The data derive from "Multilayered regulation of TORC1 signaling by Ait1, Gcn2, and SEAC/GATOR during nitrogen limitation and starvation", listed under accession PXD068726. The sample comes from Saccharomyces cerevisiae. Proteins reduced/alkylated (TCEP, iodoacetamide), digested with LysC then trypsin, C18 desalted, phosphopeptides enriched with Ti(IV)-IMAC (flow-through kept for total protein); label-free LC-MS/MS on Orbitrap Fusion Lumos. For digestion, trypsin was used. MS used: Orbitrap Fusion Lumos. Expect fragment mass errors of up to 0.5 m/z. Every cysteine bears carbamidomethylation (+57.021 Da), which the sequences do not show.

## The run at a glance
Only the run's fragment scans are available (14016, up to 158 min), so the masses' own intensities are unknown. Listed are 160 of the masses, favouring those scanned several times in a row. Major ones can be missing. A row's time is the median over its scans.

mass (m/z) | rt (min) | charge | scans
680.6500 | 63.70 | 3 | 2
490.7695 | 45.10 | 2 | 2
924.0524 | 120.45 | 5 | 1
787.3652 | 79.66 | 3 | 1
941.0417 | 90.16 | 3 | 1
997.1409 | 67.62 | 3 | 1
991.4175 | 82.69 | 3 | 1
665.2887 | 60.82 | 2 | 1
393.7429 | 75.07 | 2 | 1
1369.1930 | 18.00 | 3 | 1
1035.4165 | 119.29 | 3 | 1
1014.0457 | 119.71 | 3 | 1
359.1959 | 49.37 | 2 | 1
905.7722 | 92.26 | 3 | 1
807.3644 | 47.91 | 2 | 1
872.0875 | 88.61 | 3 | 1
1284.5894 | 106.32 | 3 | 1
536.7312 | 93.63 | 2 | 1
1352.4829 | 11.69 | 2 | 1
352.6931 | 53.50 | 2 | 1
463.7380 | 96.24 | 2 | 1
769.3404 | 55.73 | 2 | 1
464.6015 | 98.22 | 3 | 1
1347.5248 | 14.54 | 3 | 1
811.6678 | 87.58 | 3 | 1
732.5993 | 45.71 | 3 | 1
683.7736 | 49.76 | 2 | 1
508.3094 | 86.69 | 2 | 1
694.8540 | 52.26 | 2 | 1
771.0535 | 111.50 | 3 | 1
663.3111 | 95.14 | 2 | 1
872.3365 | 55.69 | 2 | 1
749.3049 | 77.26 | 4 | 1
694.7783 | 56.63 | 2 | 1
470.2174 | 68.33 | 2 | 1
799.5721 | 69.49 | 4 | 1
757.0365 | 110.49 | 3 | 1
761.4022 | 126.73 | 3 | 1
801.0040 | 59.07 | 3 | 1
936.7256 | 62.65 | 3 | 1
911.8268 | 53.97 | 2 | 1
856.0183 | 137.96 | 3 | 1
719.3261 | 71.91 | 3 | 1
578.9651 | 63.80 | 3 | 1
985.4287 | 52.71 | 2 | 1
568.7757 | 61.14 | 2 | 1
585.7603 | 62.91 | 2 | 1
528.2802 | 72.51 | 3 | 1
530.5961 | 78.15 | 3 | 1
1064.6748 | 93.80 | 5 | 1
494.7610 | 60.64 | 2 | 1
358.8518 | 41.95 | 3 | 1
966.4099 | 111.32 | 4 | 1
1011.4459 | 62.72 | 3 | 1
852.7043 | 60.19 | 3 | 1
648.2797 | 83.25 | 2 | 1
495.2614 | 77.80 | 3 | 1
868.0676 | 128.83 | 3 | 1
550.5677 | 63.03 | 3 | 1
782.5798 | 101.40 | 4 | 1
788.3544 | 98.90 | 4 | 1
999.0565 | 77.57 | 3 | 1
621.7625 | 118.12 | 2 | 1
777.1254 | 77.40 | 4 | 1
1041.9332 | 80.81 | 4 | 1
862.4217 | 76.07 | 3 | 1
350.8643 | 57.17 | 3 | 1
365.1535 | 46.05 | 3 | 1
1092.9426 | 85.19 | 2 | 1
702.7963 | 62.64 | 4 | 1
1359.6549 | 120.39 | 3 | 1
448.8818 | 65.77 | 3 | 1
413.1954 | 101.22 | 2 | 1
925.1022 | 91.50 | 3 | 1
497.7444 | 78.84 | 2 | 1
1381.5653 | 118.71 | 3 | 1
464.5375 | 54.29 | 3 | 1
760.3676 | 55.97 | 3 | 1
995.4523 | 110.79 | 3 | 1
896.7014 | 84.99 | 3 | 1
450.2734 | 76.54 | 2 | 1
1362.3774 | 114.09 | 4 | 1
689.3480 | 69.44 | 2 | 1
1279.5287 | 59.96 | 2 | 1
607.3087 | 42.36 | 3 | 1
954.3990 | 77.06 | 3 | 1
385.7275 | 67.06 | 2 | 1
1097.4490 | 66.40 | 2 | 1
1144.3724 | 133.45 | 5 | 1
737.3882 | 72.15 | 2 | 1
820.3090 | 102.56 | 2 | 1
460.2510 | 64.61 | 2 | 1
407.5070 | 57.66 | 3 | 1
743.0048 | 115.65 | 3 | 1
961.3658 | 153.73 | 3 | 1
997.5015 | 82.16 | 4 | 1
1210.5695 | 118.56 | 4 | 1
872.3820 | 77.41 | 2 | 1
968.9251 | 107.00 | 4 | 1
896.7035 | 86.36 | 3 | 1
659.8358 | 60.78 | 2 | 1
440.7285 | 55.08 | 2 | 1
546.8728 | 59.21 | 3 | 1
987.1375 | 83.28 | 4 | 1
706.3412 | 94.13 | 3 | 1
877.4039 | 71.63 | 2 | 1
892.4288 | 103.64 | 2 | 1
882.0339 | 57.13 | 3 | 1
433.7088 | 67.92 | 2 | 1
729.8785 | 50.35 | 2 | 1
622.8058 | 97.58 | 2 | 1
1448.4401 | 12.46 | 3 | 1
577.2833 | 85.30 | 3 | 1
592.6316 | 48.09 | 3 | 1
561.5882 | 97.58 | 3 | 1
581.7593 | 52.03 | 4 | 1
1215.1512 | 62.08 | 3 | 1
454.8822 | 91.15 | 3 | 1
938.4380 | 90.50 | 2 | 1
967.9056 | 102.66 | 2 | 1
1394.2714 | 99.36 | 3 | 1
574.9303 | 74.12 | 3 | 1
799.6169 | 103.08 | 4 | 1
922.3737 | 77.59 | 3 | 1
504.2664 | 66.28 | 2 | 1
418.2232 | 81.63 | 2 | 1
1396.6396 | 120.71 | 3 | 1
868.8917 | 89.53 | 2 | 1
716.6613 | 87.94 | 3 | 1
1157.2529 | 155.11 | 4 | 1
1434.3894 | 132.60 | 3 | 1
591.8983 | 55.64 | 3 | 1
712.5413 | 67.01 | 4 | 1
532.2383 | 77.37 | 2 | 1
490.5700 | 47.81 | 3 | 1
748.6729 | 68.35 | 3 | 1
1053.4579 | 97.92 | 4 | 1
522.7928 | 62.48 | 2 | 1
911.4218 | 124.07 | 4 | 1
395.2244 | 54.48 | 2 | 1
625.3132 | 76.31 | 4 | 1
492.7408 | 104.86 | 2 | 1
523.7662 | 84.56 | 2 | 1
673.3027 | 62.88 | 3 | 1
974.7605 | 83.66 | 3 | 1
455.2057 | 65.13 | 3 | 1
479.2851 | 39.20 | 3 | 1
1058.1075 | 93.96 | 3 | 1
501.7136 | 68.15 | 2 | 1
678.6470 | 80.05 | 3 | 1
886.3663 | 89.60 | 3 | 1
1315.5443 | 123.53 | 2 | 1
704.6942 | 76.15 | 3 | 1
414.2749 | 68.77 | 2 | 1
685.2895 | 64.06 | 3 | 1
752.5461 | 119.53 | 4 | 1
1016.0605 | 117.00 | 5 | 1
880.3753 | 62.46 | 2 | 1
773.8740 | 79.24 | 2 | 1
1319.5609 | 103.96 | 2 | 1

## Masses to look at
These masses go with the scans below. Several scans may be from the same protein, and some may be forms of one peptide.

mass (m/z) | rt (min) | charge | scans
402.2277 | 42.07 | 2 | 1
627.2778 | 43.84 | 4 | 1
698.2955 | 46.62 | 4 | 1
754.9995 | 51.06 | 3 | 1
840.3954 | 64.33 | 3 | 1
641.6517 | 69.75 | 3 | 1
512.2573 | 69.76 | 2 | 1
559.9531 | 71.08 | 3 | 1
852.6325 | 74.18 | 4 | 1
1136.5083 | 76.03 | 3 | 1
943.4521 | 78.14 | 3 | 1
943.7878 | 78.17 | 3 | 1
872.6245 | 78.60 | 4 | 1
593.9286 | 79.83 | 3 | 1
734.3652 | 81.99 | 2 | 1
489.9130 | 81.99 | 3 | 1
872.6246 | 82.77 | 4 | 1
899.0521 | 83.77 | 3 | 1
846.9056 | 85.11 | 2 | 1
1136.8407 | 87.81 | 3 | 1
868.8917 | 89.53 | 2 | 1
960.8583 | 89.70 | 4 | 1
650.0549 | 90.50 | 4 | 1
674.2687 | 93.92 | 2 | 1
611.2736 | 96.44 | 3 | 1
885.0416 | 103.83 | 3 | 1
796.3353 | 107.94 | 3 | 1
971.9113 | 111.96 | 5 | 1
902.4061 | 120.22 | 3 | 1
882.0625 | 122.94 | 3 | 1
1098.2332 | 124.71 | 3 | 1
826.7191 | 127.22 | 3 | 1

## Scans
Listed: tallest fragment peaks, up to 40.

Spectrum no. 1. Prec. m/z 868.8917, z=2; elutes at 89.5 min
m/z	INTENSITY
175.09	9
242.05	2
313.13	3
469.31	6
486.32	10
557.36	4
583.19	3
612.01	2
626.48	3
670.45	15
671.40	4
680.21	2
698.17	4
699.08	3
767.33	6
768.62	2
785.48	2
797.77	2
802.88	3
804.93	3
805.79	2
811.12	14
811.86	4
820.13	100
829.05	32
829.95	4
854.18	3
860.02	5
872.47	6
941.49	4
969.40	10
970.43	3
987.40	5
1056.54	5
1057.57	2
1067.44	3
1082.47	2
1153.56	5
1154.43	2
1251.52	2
What each peak is:
175.09 y1
872.47 y7
804.93 y13^2
698.17 b6
941.49 y8-H3PO4
680.21 b6-H2O
767.33 b7-H3PO4
557.36 a5
670.45 a6
820.13 prec-H3PO4^2
860.02 prec-H2O^2
Proposed peptides:
1. QDEDPLS[Phospho]PRQTTNR (0.55)
2. QDEDPLSPRQTT[Phospho]NR (0.15)
3. QDEDPLSPRQT[Phospho]TNR (0.15)
These differ only in where the modification sits.

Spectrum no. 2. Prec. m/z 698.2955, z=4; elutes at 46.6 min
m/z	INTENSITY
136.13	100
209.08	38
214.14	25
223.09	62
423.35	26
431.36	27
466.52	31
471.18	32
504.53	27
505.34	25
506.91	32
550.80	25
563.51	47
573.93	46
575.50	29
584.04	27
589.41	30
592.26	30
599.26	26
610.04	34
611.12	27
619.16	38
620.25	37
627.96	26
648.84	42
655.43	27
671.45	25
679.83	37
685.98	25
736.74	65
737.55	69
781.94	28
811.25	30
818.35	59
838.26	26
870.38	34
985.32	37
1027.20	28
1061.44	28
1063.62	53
What each peak is:
563.51 y5
870.38 y8
985.32 y9
550.80 y10^2
736.74 y14^2
818.35 y15^2
610.04 b6
838.26 b8
592.26 b6-H2O
136.13 Imm-Y
Proposed peptides:
1. KSSYGSNNDDSYGSNNDDSYGSSNKK (0.90)

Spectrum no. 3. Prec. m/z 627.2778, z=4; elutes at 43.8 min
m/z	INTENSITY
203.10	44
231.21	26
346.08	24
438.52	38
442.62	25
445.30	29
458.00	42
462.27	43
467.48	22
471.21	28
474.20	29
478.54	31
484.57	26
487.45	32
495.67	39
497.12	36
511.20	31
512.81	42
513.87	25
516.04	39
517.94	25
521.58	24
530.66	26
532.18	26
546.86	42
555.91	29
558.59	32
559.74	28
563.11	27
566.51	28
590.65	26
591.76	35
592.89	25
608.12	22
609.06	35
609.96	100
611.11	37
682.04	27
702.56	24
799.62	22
What each peak is: no ion series assigned
Proposed peptides: no confident match

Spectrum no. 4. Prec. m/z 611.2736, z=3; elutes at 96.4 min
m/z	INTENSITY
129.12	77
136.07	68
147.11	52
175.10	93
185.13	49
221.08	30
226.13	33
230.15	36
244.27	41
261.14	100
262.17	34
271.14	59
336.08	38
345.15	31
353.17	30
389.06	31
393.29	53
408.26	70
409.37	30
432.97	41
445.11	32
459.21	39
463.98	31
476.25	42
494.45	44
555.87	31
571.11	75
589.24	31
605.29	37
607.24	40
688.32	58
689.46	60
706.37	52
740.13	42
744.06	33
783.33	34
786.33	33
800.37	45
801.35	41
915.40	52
What each peak is:
147.11 y1
261.14 y2
408.26 y3
800.37 y6
915.40 y7
459.21 b8^2
786.33 b13^2
129.12 y1-H2O
706.37 b7-H3PO4
185.13 a2
136.07 Imm-Y
Proposed peptides:
1. VLT[Phospho]HDGTLDNDYFNK (0.60)
2. VLTHDGT[Phospho]LDNDYFNK (0.35)
These differ only in where the modification sits.

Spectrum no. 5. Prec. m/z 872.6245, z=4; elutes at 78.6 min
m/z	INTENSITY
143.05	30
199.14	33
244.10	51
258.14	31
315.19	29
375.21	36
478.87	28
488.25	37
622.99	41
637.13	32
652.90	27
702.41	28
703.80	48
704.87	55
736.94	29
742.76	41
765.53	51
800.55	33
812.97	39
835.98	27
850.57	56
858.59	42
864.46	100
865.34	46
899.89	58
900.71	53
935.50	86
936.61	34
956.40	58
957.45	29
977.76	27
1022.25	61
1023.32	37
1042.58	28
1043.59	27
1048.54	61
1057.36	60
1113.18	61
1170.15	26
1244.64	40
What each peak is:
375.21 y3
488.25 y4
956.40 y8
478.87 y8^2
703.80 y12^2
1022.25 y18^2
812.97 y21^3
143.05 b2
258.14 b3
1113.18 y20-H3PO4^2
957.45 y8+i
Proposed peptides:
1. AADQADESS[Phospho]PLLS[Phospho]PSNSNHPSEHPQQDLNNK (0.50)
2. AADQADES[Phospho]SPLLS[Phospho]PSNSNHPSEHPQQDLNNK (0.10)
3. AADQADESS[Phospho]PLLSPS[Phospho]NSNHPSEHPQQDLNNK (0.05)
4. AADQADES[Phospho]S[Phospho]PLLSPSNSNHPSEHPQQDLNNK (0.05)
These differ only in where the modification sits.

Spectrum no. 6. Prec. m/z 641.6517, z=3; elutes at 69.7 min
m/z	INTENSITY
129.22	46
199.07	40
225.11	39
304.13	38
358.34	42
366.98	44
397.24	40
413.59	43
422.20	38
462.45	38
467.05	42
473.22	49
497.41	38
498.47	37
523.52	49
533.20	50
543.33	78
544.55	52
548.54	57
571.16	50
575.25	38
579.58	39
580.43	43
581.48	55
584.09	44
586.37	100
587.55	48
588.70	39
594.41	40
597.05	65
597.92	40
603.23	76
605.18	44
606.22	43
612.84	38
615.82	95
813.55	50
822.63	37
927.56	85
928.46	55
What each peak is:
586.37 y5
813.55 y7
927.56 y8
533.20 y9^2
581.48 y10^2
225.11 b2
397.24 b4
199.07 b4^2
612.84 b11^2
587.55 y5+i
928.46 y8+i
Proposed peptides:
1. HSATPTS[Phospho]PHNNIALINR (0.90)

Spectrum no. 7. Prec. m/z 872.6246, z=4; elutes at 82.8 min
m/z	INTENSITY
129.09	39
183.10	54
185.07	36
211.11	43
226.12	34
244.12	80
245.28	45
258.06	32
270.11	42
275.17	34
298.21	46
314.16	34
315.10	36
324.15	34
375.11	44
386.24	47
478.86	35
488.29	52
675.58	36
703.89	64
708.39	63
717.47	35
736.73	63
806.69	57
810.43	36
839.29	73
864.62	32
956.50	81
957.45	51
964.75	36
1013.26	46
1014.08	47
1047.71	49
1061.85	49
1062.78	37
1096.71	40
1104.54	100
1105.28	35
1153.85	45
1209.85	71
What each peak is:
375.11 y3
488.29 y4
956.50 y8
1061.85 y18^2
708.39 y18^3
1105.28 y19^2
258.06 b3
386.24 b4
129.09 y1-H2O
1013.26 y17^2 or y18-H3PO4^2
957.45 y8+i
Proposed peptides:
1. AADQADESS[Phospho]PLLSPSNS[Phospho]NHPSEHPQQDLNNK (0.35)
2. AADQADESS[Phospho]PLLSPS[Phospho]NSNHPSEHPQQDLNNK (0.10)
3. AADQADESSPLLS[Phospho]PSNS[Phospho]NHPSEHPQQDLNNK (0.10)
4. AADQADES[Phospho]SPLLSPSNS[Phospho]NHPSEHPQQDLNNK (0.05)
These differ only in where the modification sits.

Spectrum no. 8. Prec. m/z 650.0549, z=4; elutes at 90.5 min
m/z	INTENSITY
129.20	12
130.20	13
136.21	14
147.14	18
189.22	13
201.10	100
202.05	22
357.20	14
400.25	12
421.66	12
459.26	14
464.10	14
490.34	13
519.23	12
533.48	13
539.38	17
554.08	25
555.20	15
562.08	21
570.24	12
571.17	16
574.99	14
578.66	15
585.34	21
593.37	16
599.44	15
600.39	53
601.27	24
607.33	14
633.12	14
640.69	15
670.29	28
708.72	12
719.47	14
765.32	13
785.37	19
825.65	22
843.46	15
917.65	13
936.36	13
What each peak is:
147.14 y1
400.25 y3
571.17 y5
670.29 y6
785.37 y7
201.10 a2
Proposed peptides:
1. DLSTLVHSSS[Phospho]PSTSSNMDVGNPRK isolated at M+1 (0.25)
2. DLSTLVHSSSPSTSS[Phospho]NMDVGNPRK isolated at M+1 (0.15)
3. DLSTLVHSSSPSTS[Phospho]SNMDVGNPRK isolated at M+1 (0.10)
4. DLSTLVHSSSPS[Phospho]TSSNMDVGNPRK isolated at M+1 (0.05)
These differ only in where the modification sits.

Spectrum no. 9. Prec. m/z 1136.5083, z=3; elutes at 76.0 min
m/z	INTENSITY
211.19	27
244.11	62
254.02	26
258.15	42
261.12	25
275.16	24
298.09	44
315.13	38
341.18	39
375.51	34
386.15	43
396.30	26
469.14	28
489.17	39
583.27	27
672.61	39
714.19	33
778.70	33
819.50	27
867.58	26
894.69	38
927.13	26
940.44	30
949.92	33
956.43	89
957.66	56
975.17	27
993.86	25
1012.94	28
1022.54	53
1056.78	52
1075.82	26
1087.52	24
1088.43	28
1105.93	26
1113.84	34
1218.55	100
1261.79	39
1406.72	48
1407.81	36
What each peak is:
261.12 y2
375.51 y3
956.43 y8
1406.72 y12
1105.93 y19^2
1218.55 y21^2
258.15 b3
386.15 b4
1012.94 y18-H2O^2
1261.79 y23-H3PO4^2
1056.78 y19-H3PO4^2 or y29-H3PO4^3
1407.81 y12+i
Proposed peptides:
1. AADQADESSPLLS[Phospho]PSNSNHPSEHPQQDLNNK (0.45)
2. AADQADESSPLLSPSNS[Phospho]NHPSEHPQQDLNNK (0.20)
3. AADQADESSPLLSPS[Phospho]NSNHPSEHPQQDLNNK (0.20)
These differ only in where the modification sits.

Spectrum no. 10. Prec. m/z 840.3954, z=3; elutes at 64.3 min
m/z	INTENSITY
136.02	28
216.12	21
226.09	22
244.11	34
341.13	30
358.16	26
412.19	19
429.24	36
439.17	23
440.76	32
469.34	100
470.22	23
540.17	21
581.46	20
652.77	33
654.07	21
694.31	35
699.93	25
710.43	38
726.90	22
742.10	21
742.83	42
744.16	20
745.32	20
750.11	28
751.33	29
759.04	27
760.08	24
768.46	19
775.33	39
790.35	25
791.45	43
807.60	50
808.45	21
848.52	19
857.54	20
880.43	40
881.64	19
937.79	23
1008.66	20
What each peak is:
469.34 y4
880.43 y8
1008.66 y10
244.11 b2
358.16 b3
429.24 b4
226.09 b2-H2O
341.13 b3-NH3
412.19 b4-NH3
775.33 b16-H2O^2
216.12 a2
807.60 prec-H3PO4^3
470.22 y4+i
Proposed peptides:
1. NENAVSTDTST[Phospho]PAAAGAPEGKPPQK isolated at M+1 (0.40)
2. NENAVS[Phospho]TDTSTPAAAGAPEGKPPQK isolated at M+1 (0.15)
3. NENAVSTDTS[Phospho]TPAAAGAPEGKPPQK isolated at M+1 (0.15)
4. NENAVST[Phospho]DTSTPAAAGAPEGKPPQK isolated at M+1 (0.10)
These differ only in where the modification sits.

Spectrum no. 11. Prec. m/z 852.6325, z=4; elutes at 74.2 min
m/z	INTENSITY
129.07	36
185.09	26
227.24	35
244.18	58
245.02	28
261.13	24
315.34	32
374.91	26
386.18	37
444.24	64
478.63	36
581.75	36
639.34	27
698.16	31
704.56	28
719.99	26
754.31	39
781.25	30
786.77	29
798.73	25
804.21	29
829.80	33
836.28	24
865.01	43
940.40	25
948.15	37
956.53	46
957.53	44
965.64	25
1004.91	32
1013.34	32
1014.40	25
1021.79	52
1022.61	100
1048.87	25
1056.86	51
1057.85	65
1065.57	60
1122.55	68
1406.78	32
What each peak is:
261.13 y2
956.53 y8
1406.78 y12
1021.79 y18^2
1065.57 y19^2
386.18 b4
129.07 y1-H2O
Proposed peptides:
1. AADQADESS[Phospho]PLLSPSNSNHPSEHPQQDLNNK (0.60)
2. AADQADES[Phospho]SPLLSPSNSNHPSEHPQQDLNNK (0.15)
3. AADQADESSPLLS[Phospho]PSNSNHPSEHPQQDLNNK (0.10)
These differ only in where the modification sits.

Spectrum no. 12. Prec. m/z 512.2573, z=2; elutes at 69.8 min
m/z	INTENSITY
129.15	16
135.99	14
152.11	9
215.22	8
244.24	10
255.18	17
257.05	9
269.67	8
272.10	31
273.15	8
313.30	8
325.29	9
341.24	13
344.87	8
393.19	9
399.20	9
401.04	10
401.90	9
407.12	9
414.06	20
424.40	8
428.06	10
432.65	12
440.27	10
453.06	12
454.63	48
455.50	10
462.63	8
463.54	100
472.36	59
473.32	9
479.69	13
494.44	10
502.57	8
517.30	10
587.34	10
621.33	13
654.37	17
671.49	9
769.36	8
What each peak is:
472.36 y4
769.36 y7-H3PO4
341.24 b3-H3PO4
621.33 b5-H2O
129.15 a1
244.24 a2
255.18 b2-NH3 or y2-NH3
272.10 y2 or b2
654.37 y6-H3PO4 or b6-H3PO4
463.54 prec-H3PO4^2
473.32 y4+i
Proposed peptides:
1. RDS[Phospho]LSIPR (0.90)
2. RDSLS[Phospho]IPR (0.05)
These differ only in where the modification sits.

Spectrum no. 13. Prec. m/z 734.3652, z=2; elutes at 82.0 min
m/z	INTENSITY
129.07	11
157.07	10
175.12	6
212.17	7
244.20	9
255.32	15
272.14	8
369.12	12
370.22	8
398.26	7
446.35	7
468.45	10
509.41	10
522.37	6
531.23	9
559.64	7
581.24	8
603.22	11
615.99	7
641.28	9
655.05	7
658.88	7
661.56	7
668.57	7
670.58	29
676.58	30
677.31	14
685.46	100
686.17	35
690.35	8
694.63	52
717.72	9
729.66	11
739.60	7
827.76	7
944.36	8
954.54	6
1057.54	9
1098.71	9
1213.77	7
What each peak is:
175.12 y1
272.14 y2
729.66 y6
944.36 y8
1057.54 y9
244.20 b2
468.45 b8^2
157.07 y1-H2O
369.12 y3-NH3
1213.77 y11-H3PO4
641.28 b6-H3PO4
1098.71 b10-H3PO4
129.07 a1
685.46 prec-H3PO4^2
Proposed peptides:
1. RSS[Phospho]ITNPVFNPR (0.70)
2. RS[Phospho]SITNPVFNPR (0.20)
These differ only in where the modification sits.

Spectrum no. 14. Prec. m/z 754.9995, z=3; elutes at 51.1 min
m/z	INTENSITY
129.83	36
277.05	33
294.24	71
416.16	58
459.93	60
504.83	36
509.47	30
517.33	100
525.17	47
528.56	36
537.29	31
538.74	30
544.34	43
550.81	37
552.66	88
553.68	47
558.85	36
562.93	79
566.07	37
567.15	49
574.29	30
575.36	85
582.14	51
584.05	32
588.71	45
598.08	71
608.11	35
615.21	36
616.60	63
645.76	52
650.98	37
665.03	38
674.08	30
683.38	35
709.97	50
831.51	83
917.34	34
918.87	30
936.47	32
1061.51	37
What each peak is:
294.24 b2
517.33 b9^2
552.66 b10^2
917.34 y9-H3PO4
674.08 b20-H3PO4^3
Proposed peptides:
1. HRPGDIENNAGSS[Phospho]PDSATTEK (0.25)
2. HRPGDIENNAGSSPDS[Phospho]ATTEK (0.25)
3. HRPGDIENNAGSSPDSAT[Phospho]TEK (0.20)
4. HRPGDIENNAGSSPDSATT[Phospho]EK (0.15)
These differ only in where the modification sits.

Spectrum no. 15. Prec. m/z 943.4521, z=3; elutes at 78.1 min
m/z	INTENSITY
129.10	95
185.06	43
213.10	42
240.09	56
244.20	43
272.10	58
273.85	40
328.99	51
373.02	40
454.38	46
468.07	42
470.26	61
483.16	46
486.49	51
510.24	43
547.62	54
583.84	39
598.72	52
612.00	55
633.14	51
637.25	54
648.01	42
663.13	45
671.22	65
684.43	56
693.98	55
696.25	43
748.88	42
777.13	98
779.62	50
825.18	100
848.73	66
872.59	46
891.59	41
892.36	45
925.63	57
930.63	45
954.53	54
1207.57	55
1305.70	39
What each peak is:
777.13 y6
892.36 y7
1207.57 y10
696.25 y12^2
470.26 b4
129.10 y1-H2O
Proposed peptides:
1. KNVQQLNQNELQSPDSIDEQEEDK (0.90)

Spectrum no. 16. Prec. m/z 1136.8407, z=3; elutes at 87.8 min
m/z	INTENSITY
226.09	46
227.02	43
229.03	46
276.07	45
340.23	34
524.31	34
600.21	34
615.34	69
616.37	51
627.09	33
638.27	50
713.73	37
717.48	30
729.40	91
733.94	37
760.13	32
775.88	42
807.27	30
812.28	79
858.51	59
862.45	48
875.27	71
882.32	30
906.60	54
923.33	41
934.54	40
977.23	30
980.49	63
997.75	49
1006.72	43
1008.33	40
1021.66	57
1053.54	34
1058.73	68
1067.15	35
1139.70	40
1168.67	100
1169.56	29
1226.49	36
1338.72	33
What each peak is:
276.07 y2
615.34 y5
729.40 y6
858.51 y7
1021.66 y8
1168.67 y9
980.49 y16^2
923.33 b9 or y15^2
1169.56 y9+i
Proposed peptides:
1. KGGNSDSNYTN[Deamidated]GGVPNQNNSSM[Oxidation]FYENPEITR (0.55)
2. KGGNSDSNYTNGGVPNQNNSSM[Oxidation]FYENPEITR isolated at M+1 (0.15)
The extra dalton could be deamidation or an isotope peak.

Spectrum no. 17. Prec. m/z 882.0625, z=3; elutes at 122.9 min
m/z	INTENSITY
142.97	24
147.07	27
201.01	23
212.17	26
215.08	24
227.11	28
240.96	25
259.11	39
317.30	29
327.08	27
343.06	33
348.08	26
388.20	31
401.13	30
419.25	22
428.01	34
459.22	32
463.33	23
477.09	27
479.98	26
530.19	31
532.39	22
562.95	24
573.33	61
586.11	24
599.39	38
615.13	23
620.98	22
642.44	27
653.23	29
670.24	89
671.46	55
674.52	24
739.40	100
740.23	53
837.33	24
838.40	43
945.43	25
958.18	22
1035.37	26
What each peak is:
147.07 y1
573.33 y5
837.33 y7
419.25 y7^2
259.11 b2
477.09 b4
945.43 b9
739.40 y7-H3PO4
240.96 b2-H2O
388.20 b3-H2O
530.19 b5-H2O
459.22 y4-NH3 or b4-H2O
Proposed peptides:
1. EEFAAAPNDTSSGTNAMLPS[Phospho]PESLK (0.75)
2. EEFAAAPNDTSSGTNAMLPSPES[Phospho]LK (0.15)
These differ only in where the modification sits.

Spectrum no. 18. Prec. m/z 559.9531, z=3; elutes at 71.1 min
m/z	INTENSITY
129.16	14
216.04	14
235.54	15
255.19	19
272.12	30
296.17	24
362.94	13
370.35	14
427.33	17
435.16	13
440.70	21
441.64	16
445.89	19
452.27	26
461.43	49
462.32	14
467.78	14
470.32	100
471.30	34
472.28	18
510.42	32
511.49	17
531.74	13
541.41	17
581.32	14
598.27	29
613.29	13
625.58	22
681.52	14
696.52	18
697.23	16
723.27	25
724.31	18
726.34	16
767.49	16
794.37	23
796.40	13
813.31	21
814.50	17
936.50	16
What each peak is:
272.12 y2
470.32 y4
598.27 y5
726.34 y6
813.31 y7
723.27 b6
794.37 b7
467.78 b9-H2O^2
531.74 b10-H2O^2
581.32 y5-NH3 or a5
471.30 y4+i
Proposed peptides:
1. KLS[Phospho]ISNAASQQPTPR (0.60)
2. KLSIS[Phospho]NAASQQPTPR (0.35)
These differ only in where the modification sits.

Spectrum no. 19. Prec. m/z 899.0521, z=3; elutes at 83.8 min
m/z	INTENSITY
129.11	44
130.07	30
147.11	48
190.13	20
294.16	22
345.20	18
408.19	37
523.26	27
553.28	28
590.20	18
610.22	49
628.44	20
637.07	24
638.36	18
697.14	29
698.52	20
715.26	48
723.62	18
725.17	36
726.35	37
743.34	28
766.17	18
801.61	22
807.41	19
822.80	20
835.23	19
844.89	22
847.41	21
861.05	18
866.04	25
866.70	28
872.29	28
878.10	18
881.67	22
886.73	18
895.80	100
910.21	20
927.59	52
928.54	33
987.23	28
What each peak is:
147.11 y1
294.16 y2
408.19 y3
523.26 y4
638.36 y5
697.14 y16^3
743.34 b7
881.67 b15^2
129.11 y1-H2O
715.26 a7
927.59 y15-H3PO4^2 or y14^2
866.04 prec-H3PO4^3
Proposed peptides:
1. SSNTDTHPLM[Oxidation]YDNRLS[Phospho]QDDNFK isolated at M+1 (0.75)
2. SS[Phospho]NTDTHPLM[Oxidation]YDNRLSQDDNFK isolated at M+1 (0.05)
3. S[Phospho]SNTDTHPLM[Oxidation]YDNRLSQDDNFK isolated at M+1 (0.05)
4. SSNTDTHPLM[Oxidation]Y[Phospho]DNRLSQDDNFK isolated at M+1 (0.05)
These differ only in where the modification sits.

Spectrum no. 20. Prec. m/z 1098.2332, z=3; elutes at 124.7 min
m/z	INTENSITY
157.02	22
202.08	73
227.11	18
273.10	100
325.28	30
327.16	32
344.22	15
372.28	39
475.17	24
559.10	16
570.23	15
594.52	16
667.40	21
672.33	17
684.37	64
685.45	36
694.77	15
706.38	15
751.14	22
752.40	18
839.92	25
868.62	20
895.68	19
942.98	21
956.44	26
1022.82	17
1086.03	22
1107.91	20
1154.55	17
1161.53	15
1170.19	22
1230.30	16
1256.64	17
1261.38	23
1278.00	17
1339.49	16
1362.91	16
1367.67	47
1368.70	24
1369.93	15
What each peak is:
684.37 y6
956.44 y9
1367.67 y13
202.08 b2
273.10 b3
372.28 b4
570.23 y5-NH3
667.40 y6-NH3
752.40 b8-H3PO4
751.14 b15-H3PO4^2
1256.64 b25-H3PO4^2
344.22 a4
685.45 y6+i
1368.70 y13+i
Proposed peptides:
1. SNAVLS[Phospho]PTPQVTEHGTIIPSNLASNPLNVNK (0.40)
2. SNAVLSPT[Phospho]PQVTEHGTIIPSNLASNPLNVNK (0.30)
3. SNAVLSPTPQVTEHGT[Phospho]IIPSNLASNPLNVNK (0.10)
4. SNAVLSPTPQVT[Phospho]EHGTIIPSNLASNPLNVNK (0.05)
These differ only in where the modification sits.

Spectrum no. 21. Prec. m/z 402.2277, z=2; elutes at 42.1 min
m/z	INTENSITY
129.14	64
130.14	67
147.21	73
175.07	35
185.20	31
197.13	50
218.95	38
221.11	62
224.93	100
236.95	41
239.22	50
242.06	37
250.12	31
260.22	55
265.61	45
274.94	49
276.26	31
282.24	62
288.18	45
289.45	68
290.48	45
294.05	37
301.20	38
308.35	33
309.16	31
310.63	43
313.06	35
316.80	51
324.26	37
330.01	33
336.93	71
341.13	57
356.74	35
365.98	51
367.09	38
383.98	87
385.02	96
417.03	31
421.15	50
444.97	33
What each peak is:
147.21 y1
260.22 y2
282.24 b3
197.13 a2
Proposed peptides:
1. SHGYVLK (0.50)

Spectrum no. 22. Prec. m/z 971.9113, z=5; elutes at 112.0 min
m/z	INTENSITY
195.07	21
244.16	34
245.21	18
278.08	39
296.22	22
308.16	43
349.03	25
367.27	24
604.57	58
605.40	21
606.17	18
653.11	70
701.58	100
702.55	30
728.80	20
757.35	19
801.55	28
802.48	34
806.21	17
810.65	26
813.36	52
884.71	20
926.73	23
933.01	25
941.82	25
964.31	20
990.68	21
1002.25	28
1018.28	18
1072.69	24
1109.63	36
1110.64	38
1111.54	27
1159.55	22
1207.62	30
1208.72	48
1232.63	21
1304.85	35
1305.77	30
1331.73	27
What each peak is: no ion series assigned
Proposed peptides: no confident match

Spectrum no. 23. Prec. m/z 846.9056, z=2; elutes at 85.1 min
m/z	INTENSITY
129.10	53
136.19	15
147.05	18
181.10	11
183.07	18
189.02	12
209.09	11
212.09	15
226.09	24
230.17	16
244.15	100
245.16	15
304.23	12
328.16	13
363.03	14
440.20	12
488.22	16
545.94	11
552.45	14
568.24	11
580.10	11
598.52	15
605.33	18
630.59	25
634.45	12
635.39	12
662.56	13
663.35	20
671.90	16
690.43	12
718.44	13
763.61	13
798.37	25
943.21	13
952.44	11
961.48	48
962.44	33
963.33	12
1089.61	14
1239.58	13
What each peak is:
147.05 y1
244.15 y2
961.48 y8
1089.61 y9
763.61 y13^2
129.10 y1-H2O
226.09 y2-H2O
304.23 b3-H3PO4
634.45 y5 or b6-H3PO4
798.37 prec-H3PO4^2
136.19 Imm-Y
962.44 y8+i
Proposed peptides:
1. S[Phospho]FSTTKPTEYNLPK (0.50)
2. SFS[Phospho]TTKPTEYNLPK (0.25)
3. SFSTT[Phospho]KPTEYNLPK (0.10)
4. SFST[Phospho]TKPTEYNLPK (0.10)
These differ only in where the modification sits.

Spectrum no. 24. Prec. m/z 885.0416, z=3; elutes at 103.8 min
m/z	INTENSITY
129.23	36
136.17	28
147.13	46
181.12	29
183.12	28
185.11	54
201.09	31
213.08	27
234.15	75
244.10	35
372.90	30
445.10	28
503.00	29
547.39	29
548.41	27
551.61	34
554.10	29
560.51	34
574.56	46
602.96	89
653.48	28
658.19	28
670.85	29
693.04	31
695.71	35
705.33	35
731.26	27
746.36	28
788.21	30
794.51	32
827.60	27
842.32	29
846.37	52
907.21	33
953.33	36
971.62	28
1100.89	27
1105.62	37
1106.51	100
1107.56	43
What each peak is:
147.13 y1
234.15 y2
547.39 y5
602.96 y10^2
731.26 y7-H3PO4
1106.51 y10-H3PO4
746.36 b8-H2O
554.10 y10-H3PO4^2 or y9^2
846.37 y8-H3PO4 or b16-H2O^2
136.17 Imm-Y
Proposed peptides:
1. VASM[Oxidation]NSASLQDEAEPYDS[Phospho]DEAISK (0.90)

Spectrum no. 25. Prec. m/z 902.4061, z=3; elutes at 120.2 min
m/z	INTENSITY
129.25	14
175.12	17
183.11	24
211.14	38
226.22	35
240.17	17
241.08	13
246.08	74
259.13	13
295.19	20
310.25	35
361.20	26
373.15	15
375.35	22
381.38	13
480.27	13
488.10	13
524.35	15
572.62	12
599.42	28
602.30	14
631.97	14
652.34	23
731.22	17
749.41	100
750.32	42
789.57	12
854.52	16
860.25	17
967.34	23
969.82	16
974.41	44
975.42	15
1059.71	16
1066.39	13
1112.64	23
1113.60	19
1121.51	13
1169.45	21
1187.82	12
What each peak is:
175.12 y1
246.08 y2
361.20 y3
524.35 y4
652.34 y5
749.41 y6
375.35 y6^2
974.41 y8
967.34 y16^2
381.38 b4
480.27 b5
789.57 y14-H3PO4^2
969.82 b17-H2O^2
240.17 a3
750.32 y6+i
975.42 y8+i
Proposed peptides:
1. VAPLVYEEENFEGSS[Phospho]PQPQYDAR (0.80)
2. VAPLVYEEENFEGS[Phospho]SPQPQYDAR (0.15)
These differ only in where the modification sits.

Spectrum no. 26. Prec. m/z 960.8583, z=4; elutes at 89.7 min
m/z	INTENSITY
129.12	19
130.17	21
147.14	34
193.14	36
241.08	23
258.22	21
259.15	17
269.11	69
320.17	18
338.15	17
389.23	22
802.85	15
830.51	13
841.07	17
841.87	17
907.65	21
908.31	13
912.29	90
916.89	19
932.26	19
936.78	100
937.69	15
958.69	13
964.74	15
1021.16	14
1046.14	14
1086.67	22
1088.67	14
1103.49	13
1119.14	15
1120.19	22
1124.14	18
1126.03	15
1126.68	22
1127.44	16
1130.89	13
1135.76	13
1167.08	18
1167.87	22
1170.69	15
What each peak is:
147.14 y1
389.23 y3
830.51 y7
1088.67 y9
932.26 y15^2
841.07 y20^3
1135.76 y28^3
269.11 b2
1119.14 b18^2
129.12 y1-H2O
130.17 y1-NH3
258.22 y2-H2O
338.15 b3-H3PO4
320.17 b6-H3PO4^2
241.08 a2
1120.19 a9
802.85 y19^3 or y13^2
936.78 prec-H3PO4^4
Proposed peptides:
1. HMS[Phospho]GDEDES[Phospho]GDDREEEEEEEEEEEGRLDLEK (0.90)

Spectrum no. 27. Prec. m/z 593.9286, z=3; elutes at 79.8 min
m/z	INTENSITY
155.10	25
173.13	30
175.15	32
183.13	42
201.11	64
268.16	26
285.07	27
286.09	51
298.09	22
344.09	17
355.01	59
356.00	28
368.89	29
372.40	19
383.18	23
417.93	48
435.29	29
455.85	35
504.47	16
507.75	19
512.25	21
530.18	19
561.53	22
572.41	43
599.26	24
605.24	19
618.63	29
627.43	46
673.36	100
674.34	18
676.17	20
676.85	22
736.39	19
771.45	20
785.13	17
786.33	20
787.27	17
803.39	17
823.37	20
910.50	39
What each peak is:
175.15 y1
530.18 y4
417.93 y6^2
618.63 y10^2
676.17 y11^2
201.11 b2
803.39 b14^2
599.26 y5-H3PO4
736.39 y6-H3PO4
823.37 y7-H3PO4
455.85 y8-H3PO4^2
627.43 y11-H3PO4^2
183.13 b2-H2O
298.09 b3-H2O
173.13 a2
512.25 y4-H2O or y9-H3PO4^2
Proposed peptides:
1. EADIDDLSSHS[Phospho]QNLR (0.98)

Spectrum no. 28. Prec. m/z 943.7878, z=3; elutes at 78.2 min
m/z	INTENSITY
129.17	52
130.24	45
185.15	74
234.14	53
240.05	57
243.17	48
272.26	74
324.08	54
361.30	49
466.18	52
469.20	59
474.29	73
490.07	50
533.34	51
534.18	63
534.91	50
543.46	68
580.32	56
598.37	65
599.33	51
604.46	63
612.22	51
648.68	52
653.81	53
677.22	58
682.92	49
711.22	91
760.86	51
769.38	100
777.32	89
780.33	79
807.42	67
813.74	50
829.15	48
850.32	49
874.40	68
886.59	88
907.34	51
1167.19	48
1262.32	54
What each peak is:
777.32 y6
604.46 y10^2
243.17 b2
598.37 b5
129.17 y1-H2O
Proposed peptides:
1. KNVQQLNQNELQSPDSIDEQEEDK isolated at M+1 (0.70)

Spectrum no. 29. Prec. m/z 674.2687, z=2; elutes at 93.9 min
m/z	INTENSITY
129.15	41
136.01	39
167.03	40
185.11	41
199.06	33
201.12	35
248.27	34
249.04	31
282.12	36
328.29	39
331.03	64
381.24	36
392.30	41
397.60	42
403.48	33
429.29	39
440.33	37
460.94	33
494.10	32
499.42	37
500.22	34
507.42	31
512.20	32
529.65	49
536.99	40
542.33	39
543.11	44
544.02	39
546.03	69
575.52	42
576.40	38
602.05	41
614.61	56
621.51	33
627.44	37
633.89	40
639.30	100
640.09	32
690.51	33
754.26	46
What each peak is:
248.27 y2
542.33 y4
639.30 y5
754.26 y6
381.24 b4-H3PO4
Proposed peptides:
1. VDS[Phospho]PDDPFM[Oxidation]TK (0.99)

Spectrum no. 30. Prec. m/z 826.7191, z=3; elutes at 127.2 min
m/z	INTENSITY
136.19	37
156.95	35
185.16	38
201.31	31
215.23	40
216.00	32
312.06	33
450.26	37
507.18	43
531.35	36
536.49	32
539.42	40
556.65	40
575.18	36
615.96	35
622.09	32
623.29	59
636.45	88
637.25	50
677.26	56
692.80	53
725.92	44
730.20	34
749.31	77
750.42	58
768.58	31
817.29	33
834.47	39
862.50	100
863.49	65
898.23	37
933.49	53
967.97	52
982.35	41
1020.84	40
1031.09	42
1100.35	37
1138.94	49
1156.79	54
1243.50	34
What each peak is:
507.18 y4
636.45 y5
749.31 y6
862.50 y7
933.49 y8
692.80 y12^2
1138.94 y20^2
201.31 b2
623.29 b12-H3PO4^2
136.19 Imm-Y
863.49 y7+i
Proposed peptides:
1. TVQS[Phospho]PM[Oxidation]GAQPSYNSAIIENAFR isolated at M+1 (0.60)
2. TVQSPM[Oxidation]GAQPS[Phospho]YNSAIIENAFR isolated at M+1 (0.20)
These differ only in where the modification sits.

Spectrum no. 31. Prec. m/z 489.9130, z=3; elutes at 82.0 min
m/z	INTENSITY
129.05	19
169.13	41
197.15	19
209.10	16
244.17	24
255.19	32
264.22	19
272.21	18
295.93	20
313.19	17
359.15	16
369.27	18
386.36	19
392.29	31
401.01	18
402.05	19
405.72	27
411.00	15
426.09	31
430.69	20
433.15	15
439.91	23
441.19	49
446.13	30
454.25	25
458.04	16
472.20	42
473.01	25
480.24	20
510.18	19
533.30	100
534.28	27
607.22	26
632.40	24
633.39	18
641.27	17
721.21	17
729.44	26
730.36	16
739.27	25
What each peak is:
272.21 y2
386.36 y3
533.30 y4
632.40 y5
729.44 y6
244.17 b2
739.27 b6
255.19 y2-NH3
264.22 b5-H3PO4^2
129.05 a1
313.19 b3-H3PO4 or b5^2
534.28 y4+i
730.36 y6+i
Proposed peptides:
1. RSS[Phospho]ITNPVFNPR (0.60)
2. RS[Phospho]SITNPVFNPR (0.25)
3. RSSIT[Phospho]NPVFNPR (0.15)
These differ only in where the modification sits.

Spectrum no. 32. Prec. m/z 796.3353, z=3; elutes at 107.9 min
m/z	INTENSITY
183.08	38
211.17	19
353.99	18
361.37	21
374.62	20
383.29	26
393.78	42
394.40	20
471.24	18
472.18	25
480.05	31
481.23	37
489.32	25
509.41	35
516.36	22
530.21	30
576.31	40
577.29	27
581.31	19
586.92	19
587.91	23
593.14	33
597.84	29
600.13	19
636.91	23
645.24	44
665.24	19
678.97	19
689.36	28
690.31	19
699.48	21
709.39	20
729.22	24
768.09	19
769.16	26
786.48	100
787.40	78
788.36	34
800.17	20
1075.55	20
What each peak is:
489.32 y4
576.31 y5
689.36 y6
786.48 y7
393.78 y7^2
480.05 b4
593.14 b5
636.91 b10^2
471.24 y4-H2O
530.21 b9-H3PO4^2
587.91 b10-H3PO4^2
645.24 b11-H3PO4^2
Proposed peptides:
1. VNHELS[Phospho]S[Phospho]DDDDDVPLSQTLK (0.99)

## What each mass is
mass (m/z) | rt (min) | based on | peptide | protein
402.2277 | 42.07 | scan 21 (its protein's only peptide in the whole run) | SHGYVLK (uncertain) | YBR085C-A, if the peptide is right (rests on one peptide)
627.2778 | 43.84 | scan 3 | unknown | -
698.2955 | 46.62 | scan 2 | KSSYGSNNDDSYGSNNDDSYGSSNKK | DDR48
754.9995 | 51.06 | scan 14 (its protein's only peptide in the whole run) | HRPGDIENNAGSS[Phospho]PDSATTEK (site uncertain) | PDR15 (rests on one peptide)
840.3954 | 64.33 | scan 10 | NENAVSTDTST[Phospho]PAAAGAPEGKPPQK isolated at M+1 (site uncertain) | PBP1
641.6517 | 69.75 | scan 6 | HSATPTS[Phospho]PHNNIALINR | AVO2
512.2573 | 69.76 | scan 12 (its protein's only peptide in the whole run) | RDS[Phospho]LSIPR (site uncertain) | YER158C (rests on one peptide)
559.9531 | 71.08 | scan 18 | KLS[Phospho]ISNAASQQPTPR (site uncertain) | GAL11
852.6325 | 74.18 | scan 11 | AADQADESS[Phospho]PLLSPSNSNHPSEHPQQDLNNK (site uncertain) | MAM3
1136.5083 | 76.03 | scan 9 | AADQADESSPLLS[Phospho]PSNSNHPSEHPQQDLNNK (only a guess) | MAM3, if the peptide is right
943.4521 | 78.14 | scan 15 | KNVQQLNQNELQSPDSIDEQEEDK | TCO89
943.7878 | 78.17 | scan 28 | KNVQQLNQNELQSPDSIDEQEEDK isolated at M+1 (uncertain) | TCO89, if the peptide is right
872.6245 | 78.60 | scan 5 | AADQADESS[Phospho]PLLS[Phospho]PSNSNHPSEHPQQDLNNK (uncertain) | MAM3, if the peptide is right
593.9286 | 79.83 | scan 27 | EADIDDLSSHS[Phospho]QNLR | TCO89
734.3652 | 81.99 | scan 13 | RSS[Phospho]ITNPVFNPR (site uncertain) | AVO2
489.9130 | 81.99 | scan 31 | RSS[Phospho]ITNPVFNPR (site uncertain) | AVO2
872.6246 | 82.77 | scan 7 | AADQADESS[Phospho]PLLSPSNS[Phospho]NHPSEHPQQDLNNK (only a guess) | MAM3, if the peptide is right
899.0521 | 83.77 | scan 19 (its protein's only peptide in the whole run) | SSNTDTHPLM[Oxidation]YDNRLS[Phospho]QDDNFK isolated at M+1 (site uncertain) | NEO1 (rests on one peptide)
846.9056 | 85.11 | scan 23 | S[Phospho]FSTTKPTEYNLPK (site uncertain) | HBT1
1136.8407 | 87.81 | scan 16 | KGGNSDSNYTN[Deamidated]GGVPNQNNSSM[Oxidation]FYENPEITR (uncertain) | PBP1, if the peptide is right
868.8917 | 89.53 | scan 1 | QDEDPLS[Phospho]PRQTTNR (site uncertain) | HBT1
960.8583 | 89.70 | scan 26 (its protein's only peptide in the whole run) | HMS[Phospho]GDEDES[Phospho]GDDREEEEEEEEEEEGRLDLEK | EBP2 (rests on one peptide)
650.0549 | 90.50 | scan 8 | DLSTLVHSSS[Phospho]PSTSSNMDVGNPRK isolated at M+1 (only a guess) | GAL11, if the peptide is right
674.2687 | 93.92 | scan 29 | VDS[Phospho]PDDPFM[Oxidation]TK | GAL11
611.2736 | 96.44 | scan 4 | VLT[Phospho]HDGTLDNDYFNK (site uncertain) | TCO89
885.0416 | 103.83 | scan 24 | VASM[Oxidation]NSASLQDEAEPYDS[Phospho]DEAISK | TOP1
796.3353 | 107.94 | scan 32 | VNHELS[Phospho]S[Phospho]DDDDDVPLSQTLK | TOP1
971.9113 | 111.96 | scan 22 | unknown | -
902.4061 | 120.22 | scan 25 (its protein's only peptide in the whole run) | VAPLVYEEENFEGSS[Phospho]PQPQYDAR (site uncertain) | PIN2 (rests on one peptide)
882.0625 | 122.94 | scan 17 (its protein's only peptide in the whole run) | EEFAAAPNDTSSGTNAMLPS[Phospho]PESLK (site uncertain) | SNF5 (rests on one peptide)
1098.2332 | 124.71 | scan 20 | SNAVLS[Phospho]PTPQVTEHGTIIPSNLASNPLNVNK (site uncertain) | MAM3
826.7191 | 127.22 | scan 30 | TVQS[Phospho]PM[Oxidation]GAQPSYNSAIIENAFR isolated at M+1 (uncertain) | GAL11, if the peptide is right

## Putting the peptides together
- Scans 1 and 23: 2 peptides of Protein HBT1 (HBT1, Q07653). These scans cover residues 41-54 and 665-678 of its 1046 residues.
- Scans 4, 15 and 27: 3 peptides of Target of rapamycin complex 1 subunit TCO89 (TCO89, Q08921). These scans cover residues 50-64, 191-214 and 280-294 of its 799 residues. Scan 28 may belong here too.
- Scans 6, 13 and 31: 2 peptides of Target of rapamycin complex 2 subunit AVO2 (AVO2, Q04749). These scans cover residues 271-282 and 327-343 of its 426 residues.
- Scans 11 and 20: 2 peptides of Protein MAM3 (MAM3, Q12296). These scans cover residues 427-457 and 470-500 of its 706 residues. Scans 5, 7 and 9 may belong here too.
- Scans 18 and 29: 2 peptides of Mediator of RNA polymerase II transcription subunit 15 (GAL11, P19659). These scans cover residues 781-795 and 1032-1042 of its 1081 residues. Scans 8 and 30 may belong here too.
- Scans 24 and 32: 2 peptides of DNA topoisomerase 1 (TOP1, P04786). These scans cover residues 9-28 and 32-55 of its 769 residues.